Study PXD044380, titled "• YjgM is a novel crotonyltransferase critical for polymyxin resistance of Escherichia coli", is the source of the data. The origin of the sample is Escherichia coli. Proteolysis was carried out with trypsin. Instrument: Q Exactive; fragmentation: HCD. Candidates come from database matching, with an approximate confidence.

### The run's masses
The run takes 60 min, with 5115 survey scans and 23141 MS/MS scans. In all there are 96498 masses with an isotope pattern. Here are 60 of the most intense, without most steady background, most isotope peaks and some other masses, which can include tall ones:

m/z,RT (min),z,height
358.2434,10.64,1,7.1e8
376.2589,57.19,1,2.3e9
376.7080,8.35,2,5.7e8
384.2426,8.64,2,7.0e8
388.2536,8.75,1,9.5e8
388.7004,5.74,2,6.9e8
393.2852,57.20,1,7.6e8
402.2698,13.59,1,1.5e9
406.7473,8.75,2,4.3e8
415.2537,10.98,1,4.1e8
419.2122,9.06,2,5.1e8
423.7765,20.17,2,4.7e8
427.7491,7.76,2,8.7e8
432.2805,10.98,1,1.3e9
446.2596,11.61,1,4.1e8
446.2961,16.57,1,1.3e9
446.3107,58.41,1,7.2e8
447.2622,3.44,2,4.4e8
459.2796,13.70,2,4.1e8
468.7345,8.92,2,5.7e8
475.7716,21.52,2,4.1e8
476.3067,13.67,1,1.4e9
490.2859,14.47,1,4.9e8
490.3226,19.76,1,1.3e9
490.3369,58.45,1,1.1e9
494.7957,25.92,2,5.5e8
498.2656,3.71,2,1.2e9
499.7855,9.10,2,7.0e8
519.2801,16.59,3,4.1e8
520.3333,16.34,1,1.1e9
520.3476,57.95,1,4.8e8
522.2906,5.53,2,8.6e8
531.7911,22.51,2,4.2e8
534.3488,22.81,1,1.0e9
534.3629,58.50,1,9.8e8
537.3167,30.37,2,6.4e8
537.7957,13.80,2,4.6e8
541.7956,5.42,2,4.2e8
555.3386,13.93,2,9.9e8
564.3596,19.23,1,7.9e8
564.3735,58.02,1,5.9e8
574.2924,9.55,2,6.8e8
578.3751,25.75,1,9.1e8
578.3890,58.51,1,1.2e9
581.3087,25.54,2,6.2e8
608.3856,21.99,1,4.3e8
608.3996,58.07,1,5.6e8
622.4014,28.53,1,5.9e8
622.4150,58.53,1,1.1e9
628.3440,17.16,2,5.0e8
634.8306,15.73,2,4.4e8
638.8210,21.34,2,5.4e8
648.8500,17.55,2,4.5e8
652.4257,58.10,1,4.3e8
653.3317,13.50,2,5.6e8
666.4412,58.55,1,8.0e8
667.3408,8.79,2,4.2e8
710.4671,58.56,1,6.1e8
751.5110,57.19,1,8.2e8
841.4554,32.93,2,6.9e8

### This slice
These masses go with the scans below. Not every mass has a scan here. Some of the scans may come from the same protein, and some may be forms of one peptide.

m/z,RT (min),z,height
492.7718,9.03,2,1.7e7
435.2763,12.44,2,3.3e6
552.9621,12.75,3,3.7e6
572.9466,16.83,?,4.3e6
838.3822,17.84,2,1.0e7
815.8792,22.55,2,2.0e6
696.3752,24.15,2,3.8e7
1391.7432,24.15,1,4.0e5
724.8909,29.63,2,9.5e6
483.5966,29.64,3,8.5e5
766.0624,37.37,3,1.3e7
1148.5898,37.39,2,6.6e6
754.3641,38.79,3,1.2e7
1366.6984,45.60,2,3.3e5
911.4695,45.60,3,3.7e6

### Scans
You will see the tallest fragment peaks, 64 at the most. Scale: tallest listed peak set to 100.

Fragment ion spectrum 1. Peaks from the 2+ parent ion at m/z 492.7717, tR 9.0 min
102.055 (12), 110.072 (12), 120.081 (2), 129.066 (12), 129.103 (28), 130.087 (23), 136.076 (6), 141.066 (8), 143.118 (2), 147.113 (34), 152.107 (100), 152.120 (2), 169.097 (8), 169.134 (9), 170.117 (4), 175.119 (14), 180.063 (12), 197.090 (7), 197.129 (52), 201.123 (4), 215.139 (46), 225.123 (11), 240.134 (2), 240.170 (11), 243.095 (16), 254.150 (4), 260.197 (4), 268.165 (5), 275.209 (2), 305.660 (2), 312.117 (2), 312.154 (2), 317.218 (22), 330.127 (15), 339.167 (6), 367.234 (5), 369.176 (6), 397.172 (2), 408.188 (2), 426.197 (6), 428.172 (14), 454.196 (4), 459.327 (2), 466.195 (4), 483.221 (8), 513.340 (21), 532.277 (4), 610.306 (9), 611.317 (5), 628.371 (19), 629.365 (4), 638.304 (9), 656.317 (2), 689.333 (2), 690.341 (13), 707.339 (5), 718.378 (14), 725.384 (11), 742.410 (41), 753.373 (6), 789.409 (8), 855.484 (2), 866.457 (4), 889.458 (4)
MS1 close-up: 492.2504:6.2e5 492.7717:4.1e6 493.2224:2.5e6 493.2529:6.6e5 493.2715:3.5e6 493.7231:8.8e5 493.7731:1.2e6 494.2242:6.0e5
Matched peaks:
* 147.113 = y1
* 260.197 = y2
* 317.218 = y3
* 513.340 = y4
* 628.371 = y5
* 742.410 = y6
* 129.103 = y1-H2O
* 130.087 = y1-NH3
* 725.384 = y6-NH3
* 225.123 = b2-H2O
* 339.167 = b3-H2O
* 454.196 = b4-H2O
* 707.339 = b6-H2O
* 102.055 = a1
* 215.139 = a2
* 367.234 = int. K[Crotonyl]GI
* 369.176 = int. DK[Crotonyl]G
* 426.197 = int. NDK[Crotonyl]
* 483.221 = int. NDK[Crotonyl]G
Sequence: ELNDK[Crotonyl]GIK
Probability: 99%

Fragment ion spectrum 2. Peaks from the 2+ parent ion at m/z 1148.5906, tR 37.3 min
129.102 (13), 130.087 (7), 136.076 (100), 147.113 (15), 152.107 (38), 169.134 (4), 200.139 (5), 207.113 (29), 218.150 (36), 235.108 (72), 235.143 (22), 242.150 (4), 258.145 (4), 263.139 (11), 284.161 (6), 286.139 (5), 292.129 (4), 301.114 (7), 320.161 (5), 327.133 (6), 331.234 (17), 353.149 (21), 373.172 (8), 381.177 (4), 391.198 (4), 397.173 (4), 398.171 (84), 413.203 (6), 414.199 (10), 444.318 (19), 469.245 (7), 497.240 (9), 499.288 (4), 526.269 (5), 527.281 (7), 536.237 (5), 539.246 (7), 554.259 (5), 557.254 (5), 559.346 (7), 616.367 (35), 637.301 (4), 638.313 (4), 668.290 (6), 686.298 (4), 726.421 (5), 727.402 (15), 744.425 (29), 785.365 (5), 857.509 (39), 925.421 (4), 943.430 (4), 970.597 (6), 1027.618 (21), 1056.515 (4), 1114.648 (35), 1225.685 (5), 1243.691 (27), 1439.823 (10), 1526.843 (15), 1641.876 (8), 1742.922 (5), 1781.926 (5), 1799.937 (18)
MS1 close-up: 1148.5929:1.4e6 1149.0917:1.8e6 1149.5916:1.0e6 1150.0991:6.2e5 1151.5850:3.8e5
Matched peaks:
* 147.113 = y1
* 218.150 = y2
* 331.234 = y3
* 444.318 = y4
* 559.346 = y5
* 616.367 = y6
* 744.425 = y7
* 857.509 = y8
* 970.597 = y9
* 1027.618 = y10
* 1114.648 = y11
* 1243.691 = y12
* 1439.823 = y13
* 1526.843 = y14
* 1641.876 = y15
* 1742.922 = y16
* 1799.937 = y17
* 235.108 = b2
* 398.171 = b3
* 497.240 = b4
* 554.259 = b5
* 129.102 = y1-H2O
* 130.087 = y1-NH3
* 200.139 = y2-H2O
* 726.421 = y7-H2O
* 727.402 = y7-NH3
* 1225.685 = y12-H2O
* 1781.926 = y17-H2O
* 637.301 = b6-H2O
* 207.113 = a2
* 469.245 = a4
* 526.269 = a5
* 235.143 = int. YV-CO
* 242.150 = int. IQ
* 258.145 = int. VGT
* 263.139 = int. YV
* 284.161 = int. SK[Crotonyl]
* 286.139 = int. GDL
* 301.114 = int. QGD
* 320.161 = int. YVG
* 327.133 = int. YY
* 373.172 = int. VGTD
* 413.203 = int. SK[Crotonyl]E
* 414.199 = int. IQGD
* 136.076 = imm Y
Sequence: AYYVGTDSK[Crotonyl]ESGIIQGDLIAK
Probability: 99%

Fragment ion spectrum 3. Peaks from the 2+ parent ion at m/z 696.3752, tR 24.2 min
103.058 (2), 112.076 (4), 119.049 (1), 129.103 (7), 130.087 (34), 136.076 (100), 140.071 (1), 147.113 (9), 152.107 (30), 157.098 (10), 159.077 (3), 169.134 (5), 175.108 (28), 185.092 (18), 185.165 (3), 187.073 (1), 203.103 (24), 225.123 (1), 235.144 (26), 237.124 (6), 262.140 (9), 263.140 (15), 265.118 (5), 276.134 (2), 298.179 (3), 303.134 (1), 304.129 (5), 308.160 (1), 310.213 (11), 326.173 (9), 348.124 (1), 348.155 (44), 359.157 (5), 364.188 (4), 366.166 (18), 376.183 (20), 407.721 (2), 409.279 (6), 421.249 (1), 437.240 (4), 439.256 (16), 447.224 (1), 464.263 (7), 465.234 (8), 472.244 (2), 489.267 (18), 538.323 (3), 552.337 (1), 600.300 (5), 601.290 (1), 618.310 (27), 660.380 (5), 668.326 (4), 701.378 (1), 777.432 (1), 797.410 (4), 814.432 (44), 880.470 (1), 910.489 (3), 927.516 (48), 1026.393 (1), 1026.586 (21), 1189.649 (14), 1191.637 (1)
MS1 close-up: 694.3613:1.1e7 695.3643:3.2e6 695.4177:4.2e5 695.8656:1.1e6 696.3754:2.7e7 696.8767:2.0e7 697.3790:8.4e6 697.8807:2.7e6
Matched peaks:
* 147.113 = y1
* 262.140 = y2
* 376.183 = y3
* 489.267 = y4
* 618.310 = y5
* 814.432 = y6
* 407.721 = y6^2
* 927.516 = y7
* 464.263 = y7^2
* 1026.586 = y8
* 1189.649 = y9
* 203.103 = b2
* 366.166 = b3
* 465.234 = b4
* 129.103 = y1-H2O
* 130.087 = y1-NH3
* 359.157 = y3-NH3
* 472.244 = y4-NH3
* 600.300 = y5-H2O
* 797.410 = y6-NH3
* 910.489 = y7-NH3
* 185.092 = b2-H2O
* 348.155 = b3-H2O
* 447.224 = b4-H2O
* 175.108 = a2
* 437.240 = a4
* 235.144 = int. YV-CO
* 237.124 = int. TY-CO
* 263.140 = int. YV
* 265.118 = int. TY
* 298.179 = int. K[Crotonyl]E-CO
* 308.160 = int. K[Crotonyl]E-H2O
* 310.213 = int. IK[Crotonyl]
* 326.173 = int. K[Crotonyl]E
* 364.188 = int. TYV
* 409.279 = int. VIK[Crotonyl]
* 439.256 = int. IK[Crotonyl]E
* 538.323 = int. VIK[Crotonyl]E
* 552.337 = int. IK[Crotonyl]EL
* 136.076 = imm Y
Sequence: TTYVIK[Crotonyl]ELNDK
Probability: 99%

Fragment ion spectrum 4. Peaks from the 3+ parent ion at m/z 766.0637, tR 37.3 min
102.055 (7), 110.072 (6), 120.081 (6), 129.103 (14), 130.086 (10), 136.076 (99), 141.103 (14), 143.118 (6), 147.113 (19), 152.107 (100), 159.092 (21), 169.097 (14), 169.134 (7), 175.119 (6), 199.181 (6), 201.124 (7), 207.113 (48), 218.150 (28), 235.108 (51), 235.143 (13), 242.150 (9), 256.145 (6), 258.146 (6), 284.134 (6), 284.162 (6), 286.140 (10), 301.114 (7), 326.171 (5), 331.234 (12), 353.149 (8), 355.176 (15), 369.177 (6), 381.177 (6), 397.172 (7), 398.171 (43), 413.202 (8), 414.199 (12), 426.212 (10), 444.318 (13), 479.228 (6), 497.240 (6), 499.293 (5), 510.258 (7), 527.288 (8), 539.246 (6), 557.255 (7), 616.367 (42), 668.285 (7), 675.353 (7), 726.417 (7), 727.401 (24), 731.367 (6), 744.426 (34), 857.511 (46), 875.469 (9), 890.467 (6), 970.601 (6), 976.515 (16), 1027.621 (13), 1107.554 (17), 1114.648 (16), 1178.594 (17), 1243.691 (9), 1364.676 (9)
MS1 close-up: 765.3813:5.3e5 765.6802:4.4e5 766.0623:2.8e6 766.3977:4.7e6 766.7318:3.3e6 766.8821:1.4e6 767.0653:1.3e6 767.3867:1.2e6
Same neutral mass as scan 2, at another charge and at about the same time. Shared peaks include scan 2's y4, y6, y7, y8, y9, y10, y11 and y12.
Matched peaks:
* 147.113 = y1
* 218.150 = y2
* 331.234 = y3
* 444.318 = y4
* 616.367 = y6
* 744.426 = y7
* 857.511 = y8
* 970.601 = y9
* 1027.621 = y10
* 1114.648 = y11
* 1243.691 = y12
* 235.108 = b2
* 398.171 = b3
* 497.240 = b4
* 129.103 = y1-H2O
* 130.086 = y1-NH3
* 201.124 = y2-NH3
* 726.417 = y7-H2O
* 727.401 = y7-NH3
* 479.228 = b4-H2O
* 207.113 = a2
* 242.150 = int. IQ
* 258.146 = int. VGT
* 284.162 = int. SK[Crotonyl]
* 286.140 = int. GDL
* 301.114 = int. QGD
* 326.171 = int. K[Crotonyl]E
* 413.202 = int. SK[Crotonyl]E
* 414.199 = int. IQGD
* 102.055 = imm E
* 136.076 = imm Y
Sequence: AYYVGTDSK[Crotonyl]ESGIIQGDLIAK
Probability: 99%

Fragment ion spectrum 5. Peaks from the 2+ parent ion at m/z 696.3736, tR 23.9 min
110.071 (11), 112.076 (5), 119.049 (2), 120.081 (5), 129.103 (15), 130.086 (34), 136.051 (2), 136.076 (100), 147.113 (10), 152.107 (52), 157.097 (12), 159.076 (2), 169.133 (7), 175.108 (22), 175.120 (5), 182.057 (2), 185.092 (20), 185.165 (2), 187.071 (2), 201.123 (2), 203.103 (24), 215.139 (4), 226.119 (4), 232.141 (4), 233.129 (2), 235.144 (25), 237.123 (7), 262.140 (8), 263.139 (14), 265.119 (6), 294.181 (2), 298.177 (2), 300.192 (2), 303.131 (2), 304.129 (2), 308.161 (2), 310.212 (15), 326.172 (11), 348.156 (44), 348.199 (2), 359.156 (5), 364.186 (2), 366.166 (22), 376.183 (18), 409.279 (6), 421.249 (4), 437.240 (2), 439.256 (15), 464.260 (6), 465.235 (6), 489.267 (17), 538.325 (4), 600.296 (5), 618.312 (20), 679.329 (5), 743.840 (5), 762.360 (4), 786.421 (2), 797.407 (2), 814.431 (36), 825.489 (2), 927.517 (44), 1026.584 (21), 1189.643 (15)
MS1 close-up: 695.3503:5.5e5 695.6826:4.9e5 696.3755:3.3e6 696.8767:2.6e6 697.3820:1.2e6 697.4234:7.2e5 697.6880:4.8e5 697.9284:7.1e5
Same precursor as scan 3 and at about the same time. Recurring here: that scan's y3, y4, y5, y6, y7, y7^2, y8 and y9.
Matched peaks:
* 147.113 = y1
* 262.140 = y2
* 376.183 = y3
* 489.267 = y4
* 618.312 = y5
* 814.431 = y6
* 927.517 = y7
* 464.260 = y7^2
* 1026.584 = y8
* 1189.643 = y9
* 203.103 = b2
* 366.166 = b3
* 465.235 = b4
* 129.103 = y1-H2O
* 130.086 = y1-NH3
* 359.156 = y3-NH3
* 600.296 = y5-H2O
* 797.407 = y6-NH3
* 185.092 = b2-H2O
* 348.156 = b3-H2O
* 175.108 = a2
* 437.240 = a4
* 235.144 = int. YV-CO
* 237.123 = int. TY-CO
* 263.139 = int. YV
* 265.119 = int. TY
* 298.177 = int. K[Crotonyl]E-CO
* 308.161 = int. K[Crotonyl]E-H2O
* 310.212 = int. IK[Crotonyl]
* 326.172 = int. K[Crotonyl]E
* 364.186 = int. TYV
* 409.279 = int. VIK[Crotonyl]
* 439.256 = int. IK[Crotonyl]E
* 538.325 = int. VIK[Crotonyl]E
* 136.076 = imm Y
Sequence: TTYVIK[Crotonyl]ELNDK
Probability: 99%

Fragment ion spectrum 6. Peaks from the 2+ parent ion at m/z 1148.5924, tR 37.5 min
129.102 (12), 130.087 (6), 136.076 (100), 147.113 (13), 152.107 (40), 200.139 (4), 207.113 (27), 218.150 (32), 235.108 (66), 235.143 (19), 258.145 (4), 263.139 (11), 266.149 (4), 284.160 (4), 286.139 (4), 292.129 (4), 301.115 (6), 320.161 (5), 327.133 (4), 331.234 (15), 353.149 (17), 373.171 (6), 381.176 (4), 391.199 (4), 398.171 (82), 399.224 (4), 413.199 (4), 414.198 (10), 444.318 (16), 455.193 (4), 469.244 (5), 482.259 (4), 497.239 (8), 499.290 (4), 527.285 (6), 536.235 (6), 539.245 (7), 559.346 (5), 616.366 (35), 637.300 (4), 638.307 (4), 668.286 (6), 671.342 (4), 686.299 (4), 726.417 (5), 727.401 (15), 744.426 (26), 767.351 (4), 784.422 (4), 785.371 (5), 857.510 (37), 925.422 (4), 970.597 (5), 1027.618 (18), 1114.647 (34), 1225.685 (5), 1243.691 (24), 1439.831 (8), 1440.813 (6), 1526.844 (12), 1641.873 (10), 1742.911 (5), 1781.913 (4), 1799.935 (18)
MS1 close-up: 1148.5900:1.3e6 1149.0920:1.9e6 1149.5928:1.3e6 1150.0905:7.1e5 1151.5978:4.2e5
Same neutral mass as scan 4, in a different charge state and at about the same time. Recurring here: scan 4's y4, y6, y7, y8, y9, y10, y11 and y12.
Matched peaks:
* 147.113 = y1
* 218.150 = y2
* 331.234 = y3
* 444.318 = y4
* 559.346 = y5
* 616.366 = y6
* 744.426 = y7
* 857.510 = y8
* 970.597 = y9
* 1027.618 = y10
* 1114.647 = y11
* 1243.691 = y12
* 1526.844 = y14
* 1641.873 = y15
* 1742.911 = y16
* 1799.935 = y17
* 235.108 = b2
* 398.171 = b3
* 497.239 = b4
* 129.102 = y1-H2O
* 130.087 = y1-NH3
* 200.139 = y2-H2O
* 726.417 = y7-H2O
* 727.401 = y7-NH3
* 1225.685 = y12-H2O
* 637.300 = b6-H2O
* 207.113 = a2
* 469.244 = a4
* 235.143 = int. YV-CO
* 258.145 = int. VGT
* 263.139 = int. YV
* 266.149 = int. SK[Crotonyl]-H2O
* 284.160 = int. SK[Crotonyl]
* 286.139 = int. GDL
* 301.115 = int. QGD
* 320.161 = int. YVG
* 327.133 = int. YY
* 373.171 = int. VGTD
* 399.224 = int. GDLI
* 414.198 = int. IQGD
* 136.076 = imm Y
Sequence: AYYVGTDSK[Crotonyl]ESGIIQGDLIAK
Probability: 99%

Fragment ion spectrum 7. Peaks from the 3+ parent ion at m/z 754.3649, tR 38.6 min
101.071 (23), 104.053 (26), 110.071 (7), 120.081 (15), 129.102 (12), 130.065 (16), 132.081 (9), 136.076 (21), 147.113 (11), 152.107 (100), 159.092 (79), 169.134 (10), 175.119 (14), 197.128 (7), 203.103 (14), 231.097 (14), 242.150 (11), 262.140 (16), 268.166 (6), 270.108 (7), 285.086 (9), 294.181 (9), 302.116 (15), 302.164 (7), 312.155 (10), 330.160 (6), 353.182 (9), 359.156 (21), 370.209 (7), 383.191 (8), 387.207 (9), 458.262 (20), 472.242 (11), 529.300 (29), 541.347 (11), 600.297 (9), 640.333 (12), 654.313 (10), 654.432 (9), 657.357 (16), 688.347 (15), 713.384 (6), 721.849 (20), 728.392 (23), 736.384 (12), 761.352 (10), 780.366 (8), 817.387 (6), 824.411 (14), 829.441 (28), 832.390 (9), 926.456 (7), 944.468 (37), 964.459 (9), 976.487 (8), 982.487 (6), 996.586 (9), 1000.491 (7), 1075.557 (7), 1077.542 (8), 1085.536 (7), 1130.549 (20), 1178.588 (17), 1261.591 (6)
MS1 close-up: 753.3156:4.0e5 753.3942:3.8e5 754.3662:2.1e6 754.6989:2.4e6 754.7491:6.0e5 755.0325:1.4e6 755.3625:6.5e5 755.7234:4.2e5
Matched peaks:
* 147.113 = y1
* 262.140 = y2
* 458.262 = y3
* 529.300 = y4
* 657.357 = y5
* 728.392 = y6
* 829.441 = y7
* 944.468 = y8
* 1130.549 = y9
* 1261.591 = y10
* 231.097 = b2
* 359.156 = b3
* 472.242 = b4
* 600.297 = b5
* 713.384 = b6
* 1000.491 = b9
* 129.102 = y1-H2O
* 640.333 = y5-NH3
* 926.456 = y8-H2O
* 982.487 = b9-H2O
* 203.103 = a2
* 242.150 = int. QL
* 268.166 = int. AK[Crotonyl]
* 302.116 = int. WD
* 312.155 = int. K[Crotonyl]D
* 370.209 = int. QLQ
* 383.191 = int. AK[Crotonyl]D
* 101.071 = imm Q
* 104.053 = imm M
* 159.092 = imm W
Sequence: TEQLQLDTAMWDTAQAK[Crotonyl]DK
Probability: 99%

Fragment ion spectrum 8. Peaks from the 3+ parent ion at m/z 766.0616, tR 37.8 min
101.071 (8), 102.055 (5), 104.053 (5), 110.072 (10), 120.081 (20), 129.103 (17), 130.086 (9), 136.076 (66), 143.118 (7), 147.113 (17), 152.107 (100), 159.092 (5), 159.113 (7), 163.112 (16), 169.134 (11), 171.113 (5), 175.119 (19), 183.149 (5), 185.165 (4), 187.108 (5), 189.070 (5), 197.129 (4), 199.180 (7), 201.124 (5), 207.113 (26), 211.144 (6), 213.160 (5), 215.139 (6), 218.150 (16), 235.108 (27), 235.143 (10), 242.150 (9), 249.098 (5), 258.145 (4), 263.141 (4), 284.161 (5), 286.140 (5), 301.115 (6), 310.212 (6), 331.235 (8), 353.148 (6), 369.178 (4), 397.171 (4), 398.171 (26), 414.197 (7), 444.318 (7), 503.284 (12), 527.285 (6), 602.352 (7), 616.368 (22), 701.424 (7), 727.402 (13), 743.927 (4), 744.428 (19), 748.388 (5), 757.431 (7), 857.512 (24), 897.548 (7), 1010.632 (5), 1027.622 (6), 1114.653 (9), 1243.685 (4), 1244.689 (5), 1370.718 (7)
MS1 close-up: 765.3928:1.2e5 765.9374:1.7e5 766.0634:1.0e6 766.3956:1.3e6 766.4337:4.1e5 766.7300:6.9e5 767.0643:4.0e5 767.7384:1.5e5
Same neutral mass as scan 2, in a different charge state. The peaks in common include scan 2's y3, y4, y6, y7, y8, y10, y11 and y12.
Matched peaks:
* 147.113 = y1
* 218.150 = y2
* 331.235 = y3
* 444.318 = y4
* 616.368 = y6
* 744.428 = y7
* 857.512 = y8
* 1027.622 = y10
* 1114.653 = y11
* 1243.685 = y12
* 235.108 = b2
* 398.171 = b3
* 129.103 = y1-H2O
* 130.086 = y1-NH3
* 201.124 = y2-NH3
* 727.402 = y7-NH3
* 207.113 = a2
* 143.118 = int. GI-CO
* 171.113 = int. GI
* 235.143 = int. YV-CO
* 242.150 = int. IQ
* 258.145 = int. VGT
* 263.141 = int. YV
* 284.161 = int. SK[Crotonyl]
* 286.140 = int. GDL
* 301.115 = int. QGD
* 414.197 = int. IQGD
* 101.071 = imm Q
* 102.055 = imm E
* 136.076 = imm Y
* 1244.689 = y12 iso1
Sequence: AYYVGTDSK[Crotonyl]ESGIIQGDLIAK
Probability: 99%

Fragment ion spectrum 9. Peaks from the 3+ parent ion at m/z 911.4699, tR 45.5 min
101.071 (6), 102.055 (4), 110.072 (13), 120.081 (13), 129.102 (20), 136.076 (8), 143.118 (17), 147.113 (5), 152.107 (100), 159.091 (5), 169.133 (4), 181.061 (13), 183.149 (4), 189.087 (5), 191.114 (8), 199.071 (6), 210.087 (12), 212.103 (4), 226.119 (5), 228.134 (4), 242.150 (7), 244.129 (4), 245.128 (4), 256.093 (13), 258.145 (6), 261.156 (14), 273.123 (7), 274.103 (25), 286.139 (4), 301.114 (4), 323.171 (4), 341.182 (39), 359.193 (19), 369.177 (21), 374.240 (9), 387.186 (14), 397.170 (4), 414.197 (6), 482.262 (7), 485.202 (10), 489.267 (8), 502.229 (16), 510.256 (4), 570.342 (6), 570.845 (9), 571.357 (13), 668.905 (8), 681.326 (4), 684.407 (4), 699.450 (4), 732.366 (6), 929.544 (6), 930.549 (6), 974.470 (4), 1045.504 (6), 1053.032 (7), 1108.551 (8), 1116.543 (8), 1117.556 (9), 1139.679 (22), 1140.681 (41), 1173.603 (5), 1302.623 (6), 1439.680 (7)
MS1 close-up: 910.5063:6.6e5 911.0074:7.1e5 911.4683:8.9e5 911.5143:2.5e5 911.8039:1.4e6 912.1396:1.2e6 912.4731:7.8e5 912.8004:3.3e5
Matched peaks:
* 147.113 = y1
* 261.156 = y2
* 374.240 = y3
* 489.267 = y4
* 732.366 = y6
* 974.470 = y8
* 1045.504 = y9
* 1116.543 = y10
* 1302.623 = y11
* 1439.680 = y12
* 1053.032 = y18^2
* 1173.603 = y20^2
* 274.103 = b3
* 387.186 = b4
* 129.102 = y1-H2O
* 244.129 = y2-NH3
* 1108.551 = y19-NH3^2
* 199.071 = b2-H2O
* 256.093 = b3-H2O
* 369.177 = b4-H2O
* 482.262 = b5-H2O
* 102.055 = a1
* 189.087 = a2
* 359.193 = a4
* 258.145 = int. SGI
* 286.139 = int. GDL
* 301.114 = int. QGD
* 414.197 = int. IQGD
* 101.071 = imm Q
* 110.072 = imm H
* 159.091 = imm W
* 1117.556 = y10 iso1
Sequence: ESGIIQGDLIAK[Crotonyl]HWAANQGWDLNK
Probability: 90%

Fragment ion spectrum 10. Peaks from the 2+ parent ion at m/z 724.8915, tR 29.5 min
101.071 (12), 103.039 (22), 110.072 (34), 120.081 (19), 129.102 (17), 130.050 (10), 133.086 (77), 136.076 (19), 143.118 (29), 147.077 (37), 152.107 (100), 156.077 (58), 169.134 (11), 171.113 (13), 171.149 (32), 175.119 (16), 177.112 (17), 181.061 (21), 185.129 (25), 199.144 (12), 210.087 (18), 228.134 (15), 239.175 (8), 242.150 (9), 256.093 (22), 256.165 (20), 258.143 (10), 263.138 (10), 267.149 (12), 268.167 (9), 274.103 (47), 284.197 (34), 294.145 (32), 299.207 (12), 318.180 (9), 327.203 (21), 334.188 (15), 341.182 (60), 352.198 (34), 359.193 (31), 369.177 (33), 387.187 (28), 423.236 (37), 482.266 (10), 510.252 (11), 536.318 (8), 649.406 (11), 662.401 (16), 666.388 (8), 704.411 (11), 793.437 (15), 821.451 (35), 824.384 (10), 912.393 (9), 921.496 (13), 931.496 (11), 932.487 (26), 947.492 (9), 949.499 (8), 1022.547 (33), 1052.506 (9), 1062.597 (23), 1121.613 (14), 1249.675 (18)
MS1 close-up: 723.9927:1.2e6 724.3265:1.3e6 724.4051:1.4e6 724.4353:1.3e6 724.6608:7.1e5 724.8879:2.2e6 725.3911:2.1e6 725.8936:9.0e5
Matched peaks:
* 156.077 = y1
* 352.198 = y2
* 423.236 = y3
* 536.318 = y4
* 649.406 = y5
* 821.451 = y7
* 949.499 = y8
* 1062.597 = y9
* 274.103 = b3
* 387.187 = b4
* 334.188 = y2-H2O
* 931.496 = y8-H2O
* 932.487 = y8-NH3
* 256.093 = b3-H2O
* 369.177 = b4-H2O
* 482.266 = b5-H2O
* 359.193 = a4
* 258.143 = int. SGI
* 284.197 = int. GII
* 101.071 = imm Q
* 110.072 = imm H
Sequence: ESGIIQGDLIAK[Crotonyl]H
Probability: 90%

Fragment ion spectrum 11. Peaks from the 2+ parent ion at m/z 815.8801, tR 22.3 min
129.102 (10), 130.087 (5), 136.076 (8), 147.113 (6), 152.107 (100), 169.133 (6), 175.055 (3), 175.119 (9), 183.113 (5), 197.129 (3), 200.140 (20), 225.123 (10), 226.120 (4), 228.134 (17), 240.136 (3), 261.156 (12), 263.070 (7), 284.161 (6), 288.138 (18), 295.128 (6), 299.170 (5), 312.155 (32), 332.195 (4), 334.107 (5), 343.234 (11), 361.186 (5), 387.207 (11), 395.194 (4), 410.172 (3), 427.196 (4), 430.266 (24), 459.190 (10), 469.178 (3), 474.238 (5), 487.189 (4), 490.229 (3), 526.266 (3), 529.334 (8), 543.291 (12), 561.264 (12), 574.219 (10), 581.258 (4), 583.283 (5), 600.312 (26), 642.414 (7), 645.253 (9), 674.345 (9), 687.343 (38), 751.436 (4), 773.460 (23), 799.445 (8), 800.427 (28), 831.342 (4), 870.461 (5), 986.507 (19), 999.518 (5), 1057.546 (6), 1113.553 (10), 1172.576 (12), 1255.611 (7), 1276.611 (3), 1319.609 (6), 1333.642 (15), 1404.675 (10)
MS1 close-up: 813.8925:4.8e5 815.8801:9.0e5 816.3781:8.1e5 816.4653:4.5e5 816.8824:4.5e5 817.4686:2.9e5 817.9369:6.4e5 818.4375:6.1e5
Matched peaks:
* 147.113 = y1
* 261.156 = y2
* 332.195 = y3
* 543.291 = y5
* 600.312 = y6
* 687.343 = y7
* 800.427 = y8
* 986.507 = y9
* 1057.546 = y10
* 1172.576 = y11
* 1319.609 = y12
* 312.155 = b2
* 459.190 = b3
* 574.219 = b4
* 645.253 = b5
* 831.342 = b6
* 129.102 = y1-H2O
* 130.087 = y1-NH3
* 526.266 = y5-NH3
* 583.283 = y6-NH3
* 1255.611 = y12-CH4SO
* 295.128 = b2-NH3
* 395.194 = b3-CH4SO
* 581.258 = b5-CH4SO
* 284.161 = a2
* 334.107 = int. M[Oxidation]DA
* 387.207 = int. WLS
Sequence: DK[Crotonyl]M[Oxidation]DAWLSGPNANK
Probability: 99%

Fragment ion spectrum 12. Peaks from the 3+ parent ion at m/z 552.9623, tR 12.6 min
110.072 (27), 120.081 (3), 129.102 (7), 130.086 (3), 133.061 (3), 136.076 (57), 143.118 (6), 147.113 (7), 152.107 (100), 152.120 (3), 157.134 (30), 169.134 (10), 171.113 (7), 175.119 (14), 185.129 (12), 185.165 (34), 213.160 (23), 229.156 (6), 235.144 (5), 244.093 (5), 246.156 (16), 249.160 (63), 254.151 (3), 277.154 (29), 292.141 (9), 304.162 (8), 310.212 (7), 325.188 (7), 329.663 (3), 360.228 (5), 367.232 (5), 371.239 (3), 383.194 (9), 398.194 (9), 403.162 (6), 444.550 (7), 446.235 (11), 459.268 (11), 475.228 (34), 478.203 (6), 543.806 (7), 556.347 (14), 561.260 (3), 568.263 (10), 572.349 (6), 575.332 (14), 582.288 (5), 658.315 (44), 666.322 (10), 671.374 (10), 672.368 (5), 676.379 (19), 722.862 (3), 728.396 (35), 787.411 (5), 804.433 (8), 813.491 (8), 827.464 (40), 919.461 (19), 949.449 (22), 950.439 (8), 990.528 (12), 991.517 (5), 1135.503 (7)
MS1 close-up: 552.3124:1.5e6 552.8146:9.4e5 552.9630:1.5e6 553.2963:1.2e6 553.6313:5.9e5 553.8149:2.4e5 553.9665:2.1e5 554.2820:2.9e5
Matched peaks:
* 175.119 = y1
* 246.156 = y2
* 446.235 = y4
* 561.260 = y5
* 658.315 = y6
* 329.663 = y6^2
* 398.194 = y7^2
* 949.449 = y9
* 475.228 = y9^2
* 1135.503 = y11
* 568.263 = y11^2
* 666.322 = y12^2
* 444.550 = y12^3
* 722.862 = y13^2
* 213.160 = b2
* 185.165 = a2
* 292.141 = int. PGH
* 367.232 = int. LK[Crotonyl]G
* 383.194 = int. K[Crotonyl]GE
* 110.072 = imm H
Sequence: VLLK[Crotonyl]GEPGHPDAEAR
Probability: 90%

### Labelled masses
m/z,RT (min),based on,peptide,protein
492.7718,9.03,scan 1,ELNDK[Crotonyl]GIK,mglB
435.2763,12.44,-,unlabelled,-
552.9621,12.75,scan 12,VLLK[Crotonyl]GEPGHPDAEAR,mglB
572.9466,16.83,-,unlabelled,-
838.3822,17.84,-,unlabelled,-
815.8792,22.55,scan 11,DK[Crotonyl]M[Oxidation]DAWLSGPNANK,mglB
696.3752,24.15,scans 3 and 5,TTYVIK[Crotonyl]ELNDK,mglB
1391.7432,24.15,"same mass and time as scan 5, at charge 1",TTYVIK[Crotonyl]ELNDK,mglB
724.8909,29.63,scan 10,ESGIIQGDLIAK[Crotonyl]H,mglB
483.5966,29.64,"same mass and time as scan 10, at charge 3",ESGIIQGDLIAK[Crotonyl]H,mglB
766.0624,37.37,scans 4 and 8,AYYVGTDSK[Crotonyl]ESGIIQGDLIAK,mglB
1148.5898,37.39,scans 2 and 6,AYYVGTDSK[Crotonyl]ESGIIQGDLIAK,mglB
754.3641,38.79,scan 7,TEQLQLDTAMWDTAQAK[Crotonyl]DK,mglB
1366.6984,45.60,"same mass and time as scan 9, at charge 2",ESGIIQGDLIAK[Crotonyl]HWAANQGWDLNK,mglB
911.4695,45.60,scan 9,ESGIIQGDLIAK[Crotonyl]HWAANQGWDLNK,mglB

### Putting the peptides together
- Scans 1, 2, 3, 4, 5, 6, 7, 8, 9, 10, 11 and 12: 8 peptides of D-galactose/methyl-galactoside binding periplasmic protein MglB (mglB, P0AEE5). These scans cover residues 128-160 and 167-226 of its 332 residues.